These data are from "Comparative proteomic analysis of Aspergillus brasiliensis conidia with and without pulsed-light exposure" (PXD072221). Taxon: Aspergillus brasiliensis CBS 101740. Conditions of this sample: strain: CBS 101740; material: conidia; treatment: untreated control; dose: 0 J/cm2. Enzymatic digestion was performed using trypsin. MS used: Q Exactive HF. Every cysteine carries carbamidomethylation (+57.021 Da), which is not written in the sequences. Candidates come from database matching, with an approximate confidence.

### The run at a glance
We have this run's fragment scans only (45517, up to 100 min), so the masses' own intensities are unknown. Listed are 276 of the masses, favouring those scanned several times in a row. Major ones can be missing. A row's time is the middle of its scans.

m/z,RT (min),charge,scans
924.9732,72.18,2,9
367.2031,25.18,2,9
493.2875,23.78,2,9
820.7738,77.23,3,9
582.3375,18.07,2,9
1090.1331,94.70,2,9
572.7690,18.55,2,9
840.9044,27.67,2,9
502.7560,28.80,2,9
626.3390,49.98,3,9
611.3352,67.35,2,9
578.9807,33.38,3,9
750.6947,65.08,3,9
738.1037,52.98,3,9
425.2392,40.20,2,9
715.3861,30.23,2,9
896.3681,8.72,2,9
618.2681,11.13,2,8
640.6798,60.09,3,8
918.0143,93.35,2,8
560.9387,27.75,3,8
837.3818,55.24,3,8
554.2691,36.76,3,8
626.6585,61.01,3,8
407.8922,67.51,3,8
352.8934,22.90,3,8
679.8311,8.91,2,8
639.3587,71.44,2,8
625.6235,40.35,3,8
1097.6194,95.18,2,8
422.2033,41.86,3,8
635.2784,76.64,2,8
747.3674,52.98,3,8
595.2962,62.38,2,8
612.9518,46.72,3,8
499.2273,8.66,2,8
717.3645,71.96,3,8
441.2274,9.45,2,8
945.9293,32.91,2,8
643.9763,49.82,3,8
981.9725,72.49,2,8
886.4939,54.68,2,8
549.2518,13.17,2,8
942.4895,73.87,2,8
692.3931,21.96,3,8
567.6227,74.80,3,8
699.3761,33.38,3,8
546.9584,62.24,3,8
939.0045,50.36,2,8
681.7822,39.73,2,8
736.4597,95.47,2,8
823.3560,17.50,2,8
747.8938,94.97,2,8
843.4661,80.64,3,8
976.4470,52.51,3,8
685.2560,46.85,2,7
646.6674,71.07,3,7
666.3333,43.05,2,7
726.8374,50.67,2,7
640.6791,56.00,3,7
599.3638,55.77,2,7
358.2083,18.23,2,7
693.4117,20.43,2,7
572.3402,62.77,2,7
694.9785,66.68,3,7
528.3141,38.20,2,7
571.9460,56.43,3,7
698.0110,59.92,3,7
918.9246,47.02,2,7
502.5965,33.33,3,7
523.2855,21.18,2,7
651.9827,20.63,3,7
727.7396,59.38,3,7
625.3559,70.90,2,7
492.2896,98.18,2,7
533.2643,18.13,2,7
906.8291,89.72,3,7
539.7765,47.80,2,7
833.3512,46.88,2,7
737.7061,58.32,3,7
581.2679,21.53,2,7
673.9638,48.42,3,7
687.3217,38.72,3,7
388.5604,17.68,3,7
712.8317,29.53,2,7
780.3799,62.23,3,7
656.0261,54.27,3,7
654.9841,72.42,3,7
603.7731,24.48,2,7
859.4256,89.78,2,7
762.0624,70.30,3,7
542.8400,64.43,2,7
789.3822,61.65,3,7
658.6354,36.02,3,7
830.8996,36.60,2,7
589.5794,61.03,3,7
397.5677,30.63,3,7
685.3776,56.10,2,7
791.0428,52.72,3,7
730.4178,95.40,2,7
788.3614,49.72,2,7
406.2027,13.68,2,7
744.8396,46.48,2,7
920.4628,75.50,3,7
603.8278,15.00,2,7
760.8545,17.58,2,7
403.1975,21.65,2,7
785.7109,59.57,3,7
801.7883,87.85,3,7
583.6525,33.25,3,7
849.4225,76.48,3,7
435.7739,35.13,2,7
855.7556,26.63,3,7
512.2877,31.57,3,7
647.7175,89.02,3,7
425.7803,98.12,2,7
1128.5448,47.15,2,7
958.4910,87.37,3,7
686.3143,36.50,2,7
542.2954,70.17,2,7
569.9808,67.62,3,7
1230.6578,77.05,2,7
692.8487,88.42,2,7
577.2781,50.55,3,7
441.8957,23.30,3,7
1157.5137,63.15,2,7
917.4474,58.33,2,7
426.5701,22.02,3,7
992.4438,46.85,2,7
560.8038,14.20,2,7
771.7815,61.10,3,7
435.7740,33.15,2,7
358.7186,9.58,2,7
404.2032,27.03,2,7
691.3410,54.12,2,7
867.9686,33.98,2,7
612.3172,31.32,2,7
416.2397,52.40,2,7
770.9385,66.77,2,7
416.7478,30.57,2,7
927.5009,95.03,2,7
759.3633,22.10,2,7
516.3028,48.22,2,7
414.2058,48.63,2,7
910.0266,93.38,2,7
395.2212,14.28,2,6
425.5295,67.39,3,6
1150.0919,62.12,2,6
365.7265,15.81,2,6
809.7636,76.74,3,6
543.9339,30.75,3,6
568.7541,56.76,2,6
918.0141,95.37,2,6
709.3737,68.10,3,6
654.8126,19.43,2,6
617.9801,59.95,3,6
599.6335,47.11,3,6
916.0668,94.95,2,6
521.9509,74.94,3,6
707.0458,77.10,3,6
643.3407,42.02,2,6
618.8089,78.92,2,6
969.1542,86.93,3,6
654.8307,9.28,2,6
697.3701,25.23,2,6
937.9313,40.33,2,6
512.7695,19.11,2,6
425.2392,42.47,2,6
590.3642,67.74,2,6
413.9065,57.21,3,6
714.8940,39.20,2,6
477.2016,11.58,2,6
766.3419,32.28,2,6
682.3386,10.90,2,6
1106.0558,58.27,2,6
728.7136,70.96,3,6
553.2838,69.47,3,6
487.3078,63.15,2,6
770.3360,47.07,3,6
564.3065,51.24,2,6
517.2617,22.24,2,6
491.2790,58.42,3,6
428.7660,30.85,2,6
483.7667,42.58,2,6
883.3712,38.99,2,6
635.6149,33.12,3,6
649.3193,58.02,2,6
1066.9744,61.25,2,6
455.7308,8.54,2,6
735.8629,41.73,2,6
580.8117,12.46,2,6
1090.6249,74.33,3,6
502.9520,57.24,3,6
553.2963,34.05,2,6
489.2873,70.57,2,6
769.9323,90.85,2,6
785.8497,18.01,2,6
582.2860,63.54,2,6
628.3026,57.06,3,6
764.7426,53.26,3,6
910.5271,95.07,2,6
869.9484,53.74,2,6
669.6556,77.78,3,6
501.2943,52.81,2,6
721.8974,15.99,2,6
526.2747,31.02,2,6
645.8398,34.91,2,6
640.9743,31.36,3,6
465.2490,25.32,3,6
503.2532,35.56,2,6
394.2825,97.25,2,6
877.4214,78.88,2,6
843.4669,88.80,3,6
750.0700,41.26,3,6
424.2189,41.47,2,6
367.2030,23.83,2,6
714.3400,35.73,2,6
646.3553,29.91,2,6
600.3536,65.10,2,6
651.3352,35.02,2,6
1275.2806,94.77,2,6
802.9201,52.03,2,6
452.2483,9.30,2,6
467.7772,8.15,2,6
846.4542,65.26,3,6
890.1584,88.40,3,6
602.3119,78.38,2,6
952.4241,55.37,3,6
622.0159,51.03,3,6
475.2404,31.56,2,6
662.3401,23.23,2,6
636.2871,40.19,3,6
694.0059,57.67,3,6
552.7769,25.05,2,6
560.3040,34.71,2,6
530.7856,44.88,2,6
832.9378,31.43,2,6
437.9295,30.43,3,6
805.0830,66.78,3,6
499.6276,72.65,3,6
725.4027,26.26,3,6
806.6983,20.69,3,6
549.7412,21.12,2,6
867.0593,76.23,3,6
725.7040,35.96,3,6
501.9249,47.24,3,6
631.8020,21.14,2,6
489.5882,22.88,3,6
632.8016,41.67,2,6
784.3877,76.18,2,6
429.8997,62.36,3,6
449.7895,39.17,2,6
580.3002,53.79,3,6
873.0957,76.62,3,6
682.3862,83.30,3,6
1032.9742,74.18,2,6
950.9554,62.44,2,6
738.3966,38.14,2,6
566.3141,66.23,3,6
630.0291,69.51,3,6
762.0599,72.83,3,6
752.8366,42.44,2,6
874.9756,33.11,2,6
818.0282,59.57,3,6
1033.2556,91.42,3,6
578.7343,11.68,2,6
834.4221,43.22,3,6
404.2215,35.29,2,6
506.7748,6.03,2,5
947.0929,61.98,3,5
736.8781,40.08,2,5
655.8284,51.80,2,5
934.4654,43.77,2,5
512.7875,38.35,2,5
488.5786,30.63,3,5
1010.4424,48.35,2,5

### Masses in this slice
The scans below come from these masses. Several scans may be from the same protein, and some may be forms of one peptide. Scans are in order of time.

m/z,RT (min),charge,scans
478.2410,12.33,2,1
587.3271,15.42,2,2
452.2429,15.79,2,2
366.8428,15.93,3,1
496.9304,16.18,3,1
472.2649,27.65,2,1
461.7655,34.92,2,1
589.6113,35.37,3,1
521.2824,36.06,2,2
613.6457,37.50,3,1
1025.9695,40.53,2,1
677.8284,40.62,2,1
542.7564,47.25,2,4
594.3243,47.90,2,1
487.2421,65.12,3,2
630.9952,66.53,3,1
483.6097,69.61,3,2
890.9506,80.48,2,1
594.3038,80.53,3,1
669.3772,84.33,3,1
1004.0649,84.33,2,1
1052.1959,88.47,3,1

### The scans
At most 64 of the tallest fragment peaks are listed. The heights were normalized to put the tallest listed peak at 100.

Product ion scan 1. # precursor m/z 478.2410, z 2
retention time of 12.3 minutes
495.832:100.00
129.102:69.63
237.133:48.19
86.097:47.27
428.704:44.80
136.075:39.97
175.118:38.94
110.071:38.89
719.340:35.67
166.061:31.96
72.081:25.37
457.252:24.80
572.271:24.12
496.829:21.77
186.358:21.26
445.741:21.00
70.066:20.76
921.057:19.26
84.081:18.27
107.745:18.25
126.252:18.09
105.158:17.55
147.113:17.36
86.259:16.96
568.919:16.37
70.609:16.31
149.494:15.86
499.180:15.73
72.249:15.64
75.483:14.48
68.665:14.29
Likeliest peptide: VHFDQPGR
Confidence: 99%
Protein: 60S ribosomal protein L13 (ASPBRDRAFT_49821, A0A1L9UYP9)
Peak annotations: 175.118 -> y(1)+, 457.252 -> y(4)+, 572.271 -> y(5)+, 719.340 -> y(6)+, 428.704 -> y(7)++, 237.133 -> b(2)+, 70.066 -> imm(P), 72.081 -> imm(V), 110.071 -> imm(H)

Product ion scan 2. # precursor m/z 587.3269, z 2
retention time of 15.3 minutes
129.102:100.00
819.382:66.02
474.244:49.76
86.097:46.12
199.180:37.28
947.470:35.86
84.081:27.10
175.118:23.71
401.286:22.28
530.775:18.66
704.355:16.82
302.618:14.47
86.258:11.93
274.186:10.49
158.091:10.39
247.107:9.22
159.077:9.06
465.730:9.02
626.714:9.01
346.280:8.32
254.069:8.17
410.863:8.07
Likeliest peptide: LLKDTEAEVR
Confidence: 99%
Protein: Phosphatase PP2A regulatory subunit A/Splicing factor 3B subunit 1-like HEAT repeat domain-containing protein (ASPBRDRAFT_31397, A0A1L9UFR0)
Peak annotations: 175.118 -> y(1)+, 274.186 -> y(2)+, 704.355 -> y(6)+, 819.382 -> y(7)+, 947.470 -> y(8)+, 474.244 -> y(8)++, 158.091 -> y(1)-NH3+, 465.730 -> y(8)-NH3++, 199.180 -> a(2)+, 84.081 -> imm(K-NH3), 86.097 -> imm(L/I)

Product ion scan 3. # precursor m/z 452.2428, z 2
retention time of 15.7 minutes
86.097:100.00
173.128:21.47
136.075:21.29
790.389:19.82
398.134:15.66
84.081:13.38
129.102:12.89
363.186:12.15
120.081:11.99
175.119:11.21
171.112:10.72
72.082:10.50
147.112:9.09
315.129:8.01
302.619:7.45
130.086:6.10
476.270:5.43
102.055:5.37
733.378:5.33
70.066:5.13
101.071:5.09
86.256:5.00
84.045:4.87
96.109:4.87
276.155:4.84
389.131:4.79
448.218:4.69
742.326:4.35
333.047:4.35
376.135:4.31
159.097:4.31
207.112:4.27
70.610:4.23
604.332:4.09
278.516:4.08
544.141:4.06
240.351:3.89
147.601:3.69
Likeliest peptide: IGEQLSEK
Confidence: 99%
Protein: Phosphatase PP2A regulatory subunit A/Splicing factor 3B subunit 1-like HEAT repeat domain-containing protein (ASPBRDRAFT_31397, A0A1L9UFR0)
Peak annotations: 147.112 -> y(1)+, 276.155 -> y(2)+, 363.186 -> y(3)+, 476.270 -> y(4)+, 604.332 -> y(5)+, 733.378 -> y(6)+, 790.389 -> y(7)+, 171.112 -> b(2)+, 129.102 -> y(1)-H2O+, 130.086 -> y(1)-NH3+, 315.129 -> int. GEQ, 84.045 -> imm(E-H2O), 84.081 -> imm(K-NH3), 86.097 -> imm(L/I), 101.071 -> imm(Q), 102.055 -> imm(E)

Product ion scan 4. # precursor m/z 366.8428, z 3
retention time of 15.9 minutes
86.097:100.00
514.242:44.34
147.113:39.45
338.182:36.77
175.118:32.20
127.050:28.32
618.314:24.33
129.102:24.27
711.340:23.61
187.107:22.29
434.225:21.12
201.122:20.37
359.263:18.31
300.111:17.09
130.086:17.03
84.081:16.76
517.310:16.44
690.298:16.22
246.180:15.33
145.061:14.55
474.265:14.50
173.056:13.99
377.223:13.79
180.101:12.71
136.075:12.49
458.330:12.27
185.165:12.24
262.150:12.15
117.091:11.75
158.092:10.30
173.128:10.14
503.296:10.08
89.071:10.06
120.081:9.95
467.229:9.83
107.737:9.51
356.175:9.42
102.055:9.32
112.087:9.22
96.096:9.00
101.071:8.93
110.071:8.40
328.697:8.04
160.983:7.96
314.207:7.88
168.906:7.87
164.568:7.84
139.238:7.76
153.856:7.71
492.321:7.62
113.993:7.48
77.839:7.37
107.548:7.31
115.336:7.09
Likeliest peptide: ACRPFEYR
Confidence: 99%
Protein: HypA-like protein (ASPBRDRAFT_45694, A0A1L9UCH5)
Peak annotations: 175.118 -> y(1)+, 338.182 -> y(2)+, 467.229 -> y(3)+, 711.340 -> y(5)+, 356.175 -> y(5)++, 434.225 -> y(6)++, 514.242 -> y(7)++, 158.092 -> y(1)-NH3+, 102.055 -> imm(E), 112.087 -> imm(R-NH3), 120.081 -> imm(F), 136.075 -> imm(Y)

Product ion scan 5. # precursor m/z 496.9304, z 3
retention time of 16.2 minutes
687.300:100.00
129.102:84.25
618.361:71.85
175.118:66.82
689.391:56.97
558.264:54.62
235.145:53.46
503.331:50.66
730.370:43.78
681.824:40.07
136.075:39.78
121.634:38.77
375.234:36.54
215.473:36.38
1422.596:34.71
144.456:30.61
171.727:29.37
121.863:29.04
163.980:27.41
Likeliest peptide: ARSDQELADKLSR
Confidence: 99%
Protein: Phosphotransferase (ASPBRDRAFT_136807, A0A1L9U595)
Peak annotations: 175.118 -> y(1)+, 375.234 -> y(3)+, 503.331 -> y(4)+, 618.361 -> y(5)+, 689.391 -> y(6)+, 558.264 -> b(5)+, 687.300 -> b(6)+

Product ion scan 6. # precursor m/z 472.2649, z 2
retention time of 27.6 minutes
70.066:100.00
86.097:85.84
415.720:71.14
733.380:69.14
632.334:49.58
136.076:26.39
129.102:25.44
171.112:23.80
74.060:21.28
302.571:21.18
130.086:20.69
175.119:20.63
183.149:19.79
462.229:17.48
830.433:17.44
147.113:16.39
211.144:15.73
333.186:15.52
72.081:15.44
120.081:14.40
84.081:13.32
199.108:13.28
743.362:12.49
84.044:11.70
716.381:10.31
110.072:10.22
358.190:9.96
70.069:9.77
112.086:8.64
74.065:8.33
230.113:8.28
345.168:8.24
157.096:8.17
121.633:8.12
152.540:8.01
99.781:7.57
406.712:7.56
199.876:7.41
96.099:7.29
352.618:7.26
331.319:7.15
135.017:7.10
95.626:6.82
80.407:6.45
Likeliest peptide: LPTGLETGR
Confidence: 99%
Protein: Phosphotransferase (ASPBRDRAFT_136807, A0A1L9U595)
Peak annotations: 175.119 -> y(1)+, 333.186 -> y(3)+, 462.229 -> y(4)+, 632.334 -> y(6)+, 733.380 -> y(7)+, 830.433 -> y(8)+, 415.720 -> y(8)++, 211.144 -> b(2)+, 358.190 -> y(7)-H2O++, 406.712 -> y(8)-H2O++, 183.149 -> a(2)+, 171.112 -> int. GL, 199.108 -> int. PT, 70.066 -> imm(P), 74.060 -> imm(T), 84.044 -> imm(E-H2O), 86.097 -> imm(L/I), 112.086 -> imm(R-NH3)

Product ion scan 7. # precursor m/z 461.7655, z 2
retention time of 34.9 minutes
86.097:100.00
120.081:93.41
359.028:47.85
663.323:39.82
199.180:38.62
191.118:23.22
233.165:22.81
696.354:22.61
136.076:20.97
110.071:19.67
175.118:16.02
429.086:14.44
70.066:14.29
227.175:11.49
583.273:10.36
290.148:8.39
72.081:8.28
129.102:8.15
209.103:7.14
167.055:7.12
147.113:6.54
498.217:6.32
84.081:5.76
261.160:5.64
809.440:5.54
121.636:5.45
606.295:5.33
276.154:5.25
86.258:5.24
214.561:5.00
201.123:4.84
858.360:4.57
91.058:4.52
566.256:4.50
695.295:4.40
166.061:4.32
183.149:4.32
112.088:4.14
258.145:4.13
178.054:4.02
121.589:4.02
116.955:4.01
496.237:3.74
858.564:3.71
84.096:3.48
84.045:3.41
Likeliest peptide: ILLSGYEK
Confidence: 99%
Protein: Phosphotransferase (ASPBRDRAFT_136807, A0A1L9U595)
Peak annotations: 147.113 -> y(1)+, 276.154 -> y(2)+, 496.237 -> y(4)+, 583.273 -> y(5)+, 696.354 -> y(6)+, 809.440 -> y(7)+, 227.175 -> b(2)+, 129.102 -> y(1)-H2O+, 258.145 -> y(2)-H2O+, 199.180 -> a(2)+, 84.045 -> imm(E-H2O), 84.081 -> imm(K-NH3), 86.097 -> imm(L/I), 136.076 -> imm(Y)

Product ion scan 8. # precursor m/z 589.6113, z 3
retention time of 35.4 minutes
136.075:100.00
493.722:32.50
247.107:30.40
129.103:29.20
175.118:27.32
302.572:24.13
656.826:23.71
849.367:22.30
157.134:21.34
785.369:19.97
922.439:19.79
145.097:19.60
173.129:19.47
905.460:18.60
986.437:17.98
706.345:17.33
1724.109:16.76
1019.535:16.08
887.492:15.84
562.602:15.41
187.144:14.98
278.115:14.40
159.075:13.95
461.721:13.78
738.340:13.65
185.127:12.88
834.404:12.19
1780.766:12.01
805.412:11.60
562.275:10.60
Likeliest peptide: QYYGGLVHDDTPM[+15.9949]VR
Confidence: 90%
Protein: Phosphatase PP2A regulatory subunit A/Splicing factor 3B subunit 1-like HEAT repeat domain-containing protein (ASPBRDRAFT_31397, A0A1L9UFR0)
Peak annotations: 175.118 -> y(1)+, 849.367 -> y(7)+, 986.437 -> y(8)+, 493.722 -> y(8)++, 656.826 -> y(12)++, 738.340 -> y(13)++, 922.439 -> y(8)-CH4SO+, 461.721 -> y(8)-CH4SO++, 278.115 -> int. YGG, 136.075 -> imm(Y)

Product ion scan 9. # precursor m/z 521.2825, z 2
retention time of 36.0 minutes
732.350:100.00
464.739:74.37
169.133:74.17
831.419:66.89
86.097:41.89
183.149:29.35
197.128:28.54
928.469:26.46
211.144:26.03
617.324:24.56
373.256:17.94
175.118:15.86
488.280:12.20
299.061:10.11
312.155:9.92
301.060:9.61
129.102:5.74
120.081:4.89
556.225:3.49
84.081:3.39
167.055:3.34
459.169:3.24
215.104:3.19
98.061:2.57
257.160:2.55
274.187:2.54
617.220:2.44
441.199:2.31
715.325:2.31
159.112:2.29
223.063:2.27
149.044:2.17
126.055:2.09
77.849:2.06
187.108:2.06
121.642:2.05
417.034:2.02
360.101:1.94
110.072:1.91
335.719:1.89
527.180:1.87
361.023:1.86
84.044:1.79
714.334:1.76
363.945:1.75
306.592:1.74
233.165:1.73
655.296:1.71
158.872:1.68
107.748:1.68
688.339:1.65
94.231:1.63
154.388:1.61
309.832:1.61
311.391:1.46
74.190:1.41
Likeliest peptide: LPVDEDVVR
Confidence: 99%
Protein: HypA-like protein (ASPBRDRAFT_45694, A0A1L9UCH5)
Peak annotations: 175.118 -> y(1)+, 274.187 -> y(2)+, 373.256 -> y(3)+, 488.280 -> y(4)+, 617.324 -> y(5)+, 732.350 -> y(6)+, 831.419 -> y(7)+, 928.469 -> y(8)+, 464.739 -> y(8)++, 211.144 -> b(2)+, 257.160 -> y(2)-NH3+, 714.334 -> y(6)-H2O+, 715.325 -> y(6)-NH3+, 183.149 -> a(2)+, 169.133 -> int. PV-CO, 187.108 -> int. VD-CO, 197.128 -> int. PV, 215.104 -> int. VD, 312.155 -> int. PVD, 360.101 -> int. DED, 441.199 -> int. PVDE, 459.169 -> int. VDED, 556.225 -> int. PVDED, 655.296 -> int. PVDEDV, 84.044 -> imm(E-H2O), 86.097 -> imm(L/I)

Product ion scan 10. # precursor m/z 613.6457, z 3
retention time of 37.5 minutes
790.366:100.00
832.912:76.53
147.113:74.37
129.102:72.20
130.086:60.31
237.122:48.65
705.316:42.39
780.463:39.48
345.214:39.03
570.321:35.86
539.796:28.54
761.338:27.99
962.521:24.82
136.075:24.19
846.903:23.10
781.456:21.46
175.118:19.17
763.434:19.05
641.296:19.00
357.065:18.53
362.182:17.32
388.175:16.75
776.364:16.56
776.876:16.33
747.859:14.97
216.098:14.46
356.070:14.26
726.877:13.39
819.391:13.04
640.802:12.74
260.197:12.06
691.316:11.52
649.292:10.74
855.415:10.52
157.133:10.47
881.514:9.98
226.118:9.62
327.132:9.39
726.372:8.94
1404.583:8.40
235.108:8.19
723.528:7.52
Likeliest peptide: ACRPFEYRAEELGLK
Confidence: 90%
Protein: HypA-like protein (ASPBRDRAFT_45694, A0A1L9UCH5)
Peak annotations: 147.113 -> y(1)+, 260.197 -> y(2)+, 539.796 -> y(9)++, 726.372 -> y(12)++, 388.175 -> b(3)+, 761.338 -> b(6)+, 640.802 -> b(10)++, 705.316 -> b(11)++, 790.366 -> b(13)++, 846.903 -> b(14)++, 129.102 -> y(1)-H2O+, 130.086 -> y(1)-NH3+, 136.075 -> imm(Y), 726.877 -> y(12)++ isotope

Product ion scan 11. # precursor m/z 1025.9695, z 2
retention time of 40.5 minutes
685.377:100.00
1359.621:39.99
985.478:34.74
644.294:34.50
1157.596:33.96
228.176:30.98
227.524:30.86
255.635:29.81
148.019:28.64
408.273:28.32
Likeliest peptide: IANM[+15.9949]VM[+15.9949]DSTAGQDPQWVR
Confidence: 60%
Lower-ranked matches: anything else, 40%
Protein: HypA-like protein (ASPBRDRAFT_45694, A0A1L9UCH5), if the peptide is right
Peak annotations: 685.377 -> y(5)+, 985.478 -> y(8)+, 1359.621 -> y(12)+

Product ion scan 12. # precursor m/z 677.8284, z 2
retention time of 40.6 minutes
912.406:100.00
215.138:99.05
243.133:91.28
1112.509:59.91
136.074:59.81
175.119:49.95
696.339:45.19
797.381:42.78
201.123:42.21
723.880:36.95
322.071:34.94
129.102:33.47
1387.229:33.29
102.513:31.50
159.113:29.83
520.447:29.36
Likeliest peptide: LETVDTTSFEGR
Confidence: 90%
Protein: Thymocyte nuclear protein 1 (ASPBRDRAFT_605147, A0A1L9UHX2)
Peak annotations: 175.119 -> y(1)+, 696.339 -> y(6)+, 797.381 -> y(7)+, 912.406 -> y(8)+, 1112.509 -> y(10)+, 243.133 -> b(2)+, 215.138 -> a(2)+, 201.123 -> int. TV

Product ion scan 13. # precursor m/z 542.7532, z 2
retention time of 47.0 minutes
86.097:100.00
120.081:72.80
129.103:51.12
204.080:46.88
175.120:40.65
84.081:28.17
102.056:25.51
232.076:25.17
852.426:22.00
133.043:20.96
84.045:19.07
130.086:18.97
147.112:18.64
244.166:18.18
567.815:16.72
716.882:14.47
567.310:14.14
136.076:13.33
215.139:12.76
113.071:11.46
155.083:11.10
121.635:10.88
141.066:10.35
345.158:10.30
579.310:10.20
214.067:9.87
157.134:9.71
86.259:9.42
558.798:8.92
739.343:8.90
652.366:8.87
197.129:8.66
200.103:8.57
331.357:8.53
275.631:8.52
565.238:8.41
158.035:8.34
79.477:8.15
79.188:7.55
Likeliest peptide: not identified

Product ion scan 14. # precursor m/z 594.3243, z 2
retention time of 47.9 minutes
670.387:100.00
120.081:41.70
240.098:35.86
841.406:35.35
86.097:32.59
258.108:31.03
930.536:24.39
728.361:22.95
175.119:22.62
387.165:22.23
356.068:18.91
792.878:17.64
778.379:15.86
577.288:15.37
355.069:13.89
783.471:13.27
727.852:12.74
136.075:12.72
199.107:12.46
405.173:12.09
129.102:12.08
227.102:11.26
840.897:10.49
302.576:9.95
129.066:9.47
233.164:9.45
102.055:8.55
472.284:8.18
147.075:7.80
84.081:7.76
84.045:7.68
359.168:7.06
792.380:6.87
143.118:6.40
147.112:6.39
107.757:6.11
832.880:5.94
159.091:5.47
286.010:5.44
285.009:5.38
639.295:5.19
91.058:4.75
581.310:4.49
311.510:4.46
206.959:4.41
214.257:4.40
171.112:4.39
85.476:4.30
Likeliest peptide: EQFLPTPVTR
Confidence: 99%
Protein: Phosphotransferase (ASPBRDRAFT_136807, A0A1L9U595)
Peak annotations: 175.119 -> y(1)+, 472.284 -> y(4)+, 670.387 -> y(6)+, 783.471 -> y(7)+, 930.536 -> y(8)+, 258.108 -> b(2)+, 405.173 -> b(3)+, 240.098 -> b(2)-H2O+, 387.165 -> b(3)-H2O+, 102.055 -> a(1)+, 171.112 -> int. PT-CO, 199.107 -> int. PT, 84.045 -> imm(E-H2O), 86.097 -> imm(L/I), 120.081 -> imm(F)

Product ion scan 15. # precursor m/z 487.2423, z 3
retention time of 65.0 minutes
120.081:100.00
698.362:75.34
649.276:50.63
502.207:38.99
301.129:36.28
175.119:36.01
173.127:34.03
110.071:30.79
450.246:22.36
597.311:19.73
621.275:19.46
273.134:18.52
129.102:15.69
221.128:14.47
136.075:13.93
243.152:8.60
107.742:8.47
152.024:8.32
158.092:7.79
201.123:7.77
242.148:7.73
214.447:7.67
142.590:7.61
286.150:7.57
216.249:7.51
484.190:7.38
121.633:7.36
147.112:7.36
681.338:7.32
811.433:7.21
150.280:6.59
Likeliest peptide: HYSNFLTFFQR
Confidence: 99%
Protein: HypA-like protein (ASPBRDRAFT_45694, A0A1L9UCH5)
Peak annotations: 175.119 -> y(1)+, 450.246 -> y(3)+, 597.311 -> y(4)+, 698.362 -> y(5)+, 811.433 -> y(6)+, 301.129 -> b(2)+, 502.207 -> b(4)+, 649.276 -> b(5)+, 158.092 -> y(1)-NH3+, 286.150 -> y(2)-NH3+, 681.338 -> y(5)-NH3+, 484.190 -> b(4)-H2O+, 273.134 -> a(2)+, 621.275 -> a(5)+, 110.071 -> imm(H), 120.081 -> imm(F), 136.075 -> imm(Y)

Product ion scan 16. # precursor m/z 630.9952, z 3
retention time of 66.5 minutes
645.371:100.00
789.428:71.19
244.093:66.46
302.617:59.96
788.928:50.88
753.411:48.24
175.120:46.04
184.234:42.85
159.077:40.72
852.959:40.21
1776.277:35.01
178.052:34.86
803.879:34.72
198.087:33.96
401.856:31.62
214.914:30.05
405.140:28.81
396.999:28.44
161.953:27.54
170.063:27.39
Likeliest peptide: ADGAATDYFLPLDRPLR
Confidence: 90%
Protein: Pro-apoptotic serine protease NMA111 (ASPBRDRAFT_148954, A0A1L9UP12)
Peak annotations: 175.120 -> y(1)+, 645.371 -> y(10)++, 753.411 -> y(12)++, 788.928 -> y(13)++, 852.959 -> y(15)++, 244.093 -> b(3)+, 159.077 -> a(2)+, 789.428 -> y(13)++ isotope

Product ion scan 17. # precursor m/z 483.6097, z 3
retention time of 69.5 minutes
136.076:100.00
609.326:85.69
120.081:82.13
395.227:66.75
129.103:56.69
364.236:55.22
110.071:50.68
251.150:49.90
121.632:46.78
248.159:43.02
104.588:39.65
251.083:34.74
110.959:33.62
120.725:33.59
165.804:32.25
Likeliest peptide: IIHLSYLDVFTK
Confidence: 90%
Protein: HypA-like protein (ASPBRDRAFT_45694, A0A1L9UCH5)
Peak annotations: 248.159 -> y(2)+, 395.227 -> y(3)+, 609.326 -> y(5)+, 364.236 -> b(3)+, 129.103 -> y(1)-H2O+, 251.150 -> int. IH, 110.071 -> imm(H), 120.081 -> imm(F), 136.076 -> imm(Y)

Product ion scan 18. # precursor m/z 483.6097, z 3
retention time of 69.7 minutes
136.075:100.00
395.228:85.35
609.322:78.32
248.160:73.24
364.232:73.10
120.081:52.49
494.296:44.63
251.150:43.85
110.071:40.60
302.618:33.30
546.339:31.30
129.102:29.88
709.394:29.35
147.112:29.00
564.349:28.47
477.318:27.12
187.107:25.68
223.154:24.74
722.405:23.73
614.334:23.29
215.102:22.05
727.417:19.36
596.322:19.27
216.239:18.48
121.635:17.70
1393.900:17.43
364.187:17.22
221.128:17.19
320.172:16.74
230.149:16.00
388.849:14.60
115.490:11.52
The same precursor as scan 17 and at about the same time. Shared peaks include that scan's b(3)+, y(2)+, y(3)+ and y(5)+.
Likeliest peptide: IIHLSYLDVFTK
Confidence: 98%
Protein: HypA-like protein (ASPBRDRAFT_45694, A0A1L9UCH5)
Peak annotations: 147.112 -> y(1)+, 248.160 -> y(2)+, 395.228 -> y(3)+, 494.296 -> y(4)+, 609.322 -> y(5)+, 722.405 -> y(6)+, 364.232 -> b(3)+, 477.318 -> b(4)+, 564.349 -> b(5)+, 727.417 -> b(6)+, 129.102 -> y(1)-H2O+, 230.149 -> y(2)-H2O+, 546.339 -> b(5)-H2O+, 709.394 -> b(6)-H2O+, 187.107 -> int. DV-CO, 215.102 -> int. DV, 223.154 -> int. IH-CO, 251.150 -> int. IH, 364.187 -> int. LSY, 110.071 -> imm(H), 120.081 -> imm(F), 136.075 -> imm(Y)

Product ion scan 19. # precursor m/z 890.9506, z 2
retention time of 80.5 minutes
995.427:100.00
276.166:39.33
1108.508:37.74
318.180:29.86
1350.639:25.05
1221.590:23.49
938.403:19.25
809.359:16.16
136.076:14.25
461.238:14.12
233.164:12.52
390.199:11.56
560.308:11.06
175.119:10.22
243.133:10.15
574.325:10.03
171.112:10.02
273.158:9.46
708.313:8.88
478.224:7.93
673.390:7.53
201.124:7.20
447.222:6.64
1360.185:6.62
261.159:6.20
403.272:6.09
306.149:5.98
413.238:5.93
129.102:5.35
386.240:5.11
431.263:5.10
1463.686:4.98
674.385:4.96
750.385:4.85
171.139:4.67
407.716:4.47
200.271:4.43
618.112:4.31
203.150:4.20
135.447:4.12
Likeliest peptide: VAFIELLGETTESDTR
Confidence: 99%
Protein: Phosphotransferase (ASPBRDRAFT_136807, A0A1L9U595)
Peak annotations: 175.119 -> y(1)+, 276.166 -> y(2)+, 478.224 -> y(4)+, 708.313 -> y(6)+, 809.359 -> y(7)+, 938.403 -> y(8)+, 995.427 -> y(9)+, 1108.508 -> y(10)+, 1221.590 -> y(11)+, 1350.639 -> y(12)+, 171.112 -> b(2)+, 318.180 -> b(3)+, 431.263 -> b(4)+, 560.308 -> b(5)+, 673.390 -> b(6)+, 403.272 -> a(4)+, 233.164 -> int. FI-CO, 243.133 -> int. IE, 261.159 -> int. FI, 390.199 -> int. FIE, 413.238 -> int. ELLG, 461.238 -> int. AFIE

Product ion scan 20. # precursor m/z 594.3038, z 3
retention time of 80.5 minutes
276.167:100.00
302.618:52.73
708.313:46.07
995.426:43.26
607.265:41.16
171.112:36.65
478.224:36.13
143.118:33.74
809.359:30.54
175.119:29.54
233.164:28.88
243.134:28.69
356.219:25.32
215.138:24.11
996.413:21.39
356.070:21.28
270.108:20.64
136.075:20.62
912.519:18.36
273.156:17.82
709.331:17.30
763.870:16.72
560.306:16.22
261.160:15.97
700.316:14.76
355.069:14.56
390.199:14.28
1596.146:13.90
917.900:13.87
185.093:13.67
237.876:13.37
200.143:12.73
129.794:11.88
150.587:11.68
The same neutral mass as scan 19, at another charge and at about the same time. The peaks in common include scan 19's b(2)+, b(5)+, y(1)+, y(2)+, y(4)+, y(6)+, y(7)+ and y(9)+.
Likeliest peptide: VAFIELLGETTESDTR
Confidence: 99%
Protein: Phosphotransferase (ASPBRDRAFT_136807, A0A1L9U595)
Peak annotations: 175.119 -> y(1)+, 276.167 -> y(2)+, 478.224 -> y(4)+, 607.265 -> y(5)+, 708.313 -> y(6)+, 809.359 -> y(7)+, 995.426 -> y(9)+, 171.112 -> b(2)+, 560.306 -> b(5)+, 143.118 -> a(2)+, 215.138 -> int. IE-CO, 233.164 -> int. FI-CO, 243.134 -> int. IE, 261.160 -> int. FI, 356.219 -> int. IEL, 390.199 -> int. FIE

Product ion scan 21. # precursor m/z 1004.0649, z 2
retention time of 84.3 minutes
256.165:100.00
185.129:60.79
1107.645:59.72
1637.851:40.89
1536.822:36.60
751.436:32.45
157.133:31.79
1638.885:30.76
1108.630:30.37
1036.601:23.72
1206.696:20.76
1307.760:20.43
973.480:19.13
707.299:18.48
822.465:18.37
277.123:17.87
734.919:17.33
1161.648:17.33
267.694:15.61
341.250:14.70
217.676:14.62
Likeliest peptide: IAAITNDTVATLASLAYAVK as its M+1 isotope
Confidence: 99%
Protein: Phosphotransferase (ASPBRDRAFT_136807, A0A1L9U595)
Peak annotations: 751.436 -> y(7)+, 822.465 -> y(8)+, 1036.601 -> y(10)+, 1107.645 -> y(11)+, 1206.696 -> y(12)+, 1307.760 -> y(13)+, 1536.822 -> y(15)+, 1637.851 -> y(16)+, 185.129 -> b(2)+, 256.165 -> b(3)+, 157.133 -> a(2)+

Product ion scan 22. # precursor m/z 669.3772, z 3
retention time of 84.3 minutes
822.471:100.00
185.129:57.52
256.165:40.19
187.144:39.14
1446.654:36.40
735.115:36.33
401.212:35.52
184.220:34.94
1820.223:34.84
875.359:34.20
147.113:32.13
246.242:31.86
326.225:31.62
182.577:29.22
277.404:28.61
Likeliest peptide: IAAITNDTVATLASLAYAVK
Confidence: 60%
Lower-ranked matches: anything else, 40%
Protein: Phosphotransferase (ASPBRDRAFT_136807, A0A1L9U595), if the peptide is right
Peak annotations: 147.113 -> y(1)+, 822.471 -> y(8)+, 185.129 -> b(2)+, 256.165 -> b(3)+

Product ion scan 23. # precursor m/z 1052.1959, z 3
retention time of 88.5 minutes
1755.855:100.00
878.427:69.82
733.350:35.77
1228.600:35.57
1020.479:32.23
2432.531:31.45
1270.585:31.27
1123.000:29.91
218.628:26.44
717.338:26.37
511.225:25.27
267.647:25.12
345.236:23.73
Likeliest peptide: ELNTQIVIDEMIPLFQHLATDEQDSVR
Confidence: 60%
Lower-ranked matches: anything else, 40%
Protein: Phosphatase PP2A regulatory subunit A/Splicing factor 3B subunit 1-like HEAT repeat domain-containing protein (ASPBRDRAFT_31397, A0A1L9UFR0), if the peptide is right
Peak annotations: 733.350 -> y(6)+, 1020.479 -> y(9)+, 1270.585 -> y(11)+, 1755.855 -> y(15)+, 878.427 -> y(15)++, 1228.600 -> y(21)++

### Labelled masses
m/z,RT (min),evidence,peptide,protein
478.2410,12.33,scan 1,VHFDQPGR,60S ribosomal protein L13 (A0A1L9UYP9)
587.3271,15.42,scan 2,LLKDTEAEVR,Phosphatase PP2A regulatory subunit A/Splicing factor 3B subunit 1-like HEAT repeat domain-containing protein (A0A1L9UFR0)
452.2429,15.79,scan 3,IGEQLSEK,Phosphatase PP2A regulatory subunit A/Splicing factor 3B subunit 1-like HEAT repeat domain-containing protein (A0A1L9UFR0)
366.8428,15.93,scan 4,ACRPFEYR,HypA-like protein (A0A1L9UCH5)
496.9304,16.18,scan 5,ARSDQELADKLSR,Phosphotransferase (A0A1L9U595)
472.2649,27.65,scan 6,LPTGLETGR,Phosphotransferase (A0A1L9U595)
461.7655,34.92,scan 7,ILLSGYEK,Phosphotransferase (A0A1L9U595)
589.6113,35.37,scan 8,QYYGGLVHDDTPM[+15.9949]VR,Phosphatase PP2A regulatory subunit A/Splicing factor 3B subunit 1-like HEAT repeat domain-containing protein (A0A1L9UFR0)
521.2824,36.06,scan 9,LPVDEDVVR,HypA-like protein (A0A1L9UCH5)
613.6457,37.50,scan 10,ACRPFEYRAEELGLK,HypA-like protein (A0A1L9UCH5)
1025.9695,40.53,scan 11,IANM[+15.9949]VM[+15.9949]DSTAGQDPQWVR (uncertain),"HypA-like protein (A0A1L9UCH5), if the peptide is right"
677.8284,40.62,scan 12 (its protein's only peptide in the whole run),LETVDTTSFEGR,Thymocyte nuclear protein 1 (A0A1L9UHX2) (rests on one peptide)
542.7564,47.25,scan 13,unassigned,-
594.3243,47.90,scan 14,EQFLPTPVTR,Phosphotransferase (A0A1L9U595)
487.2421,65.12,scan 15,HYSNFLTFFQR,HypA-like protein (A0A1L9UCH5)
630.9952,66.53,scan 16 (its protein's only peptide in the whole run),ADGAATDYFLPLDRPLR,Pro-apoptotic serine protease NMA111 (A0A1L9UP12) (rests on one peptide)
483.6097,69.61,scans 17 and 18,IIHLSYLDVFTK,HypA-like protein (A0A1L9UCH5)
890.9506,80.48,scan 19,VAFIELLGETTESDTR,Phosphotransferase (A0A1L9U595)
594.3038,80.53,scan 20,VAFIELLGETTESDTR,Phosphotransferase (A0A1L9U595)
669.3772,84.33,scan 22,IAAITNDTVATLASLAYAVK (uncertain),"Phosphotransferase (A0A1L9U595), if the peptide is right"
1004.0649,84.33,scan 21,IAAITNDTVATLASLAYAVK as its M+1 isotope,Phosphotransferase (A0A1L9U595)
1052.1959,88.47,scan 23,ELNTQIVIDEMIPLFQHLATDEQDSVR (uncertain),"Phosphatase PP2A regulatory subunit A/Splicing factor 3B subunit 1-like HEAT repeat domain-containing protein (A0A1L9UFR0), if the peptide is right"

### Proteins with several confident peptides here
- Scans 2, 3 and 8: 3 peptides of Phosphatase PP2A regulatory subunit A/Splicing factor 3B subunit 1-like HEAT repeat domain-containing protein (ASPBRDRAFT_31397, A0A1L9UFR0). These scans cover residues 115-122, 168-182 and 292-301 of its 627 residues. Scan 23 may belong here too.
- Scans 4, 9, 10, 15, 17 and 18: 5 peptides of HypA-like protein (ASPBRDRAFT_45694, A0A1L9UCH5). These scans cover residues 141-149, 166-176, 362-373 and 440-454 of its 498 residues. Scan 11 may belong here too.
- Scans 5, 6, 7, 14, 19, 20 and 21: 6 peptides of Phosphotransferase (ASPBRDRAFT_136807, A0A1L9U595). These scans cover residues 83-101, 114-129, 238-245, 271-290 and 430-442 of its 624 residues. Scan 22 may belong here too.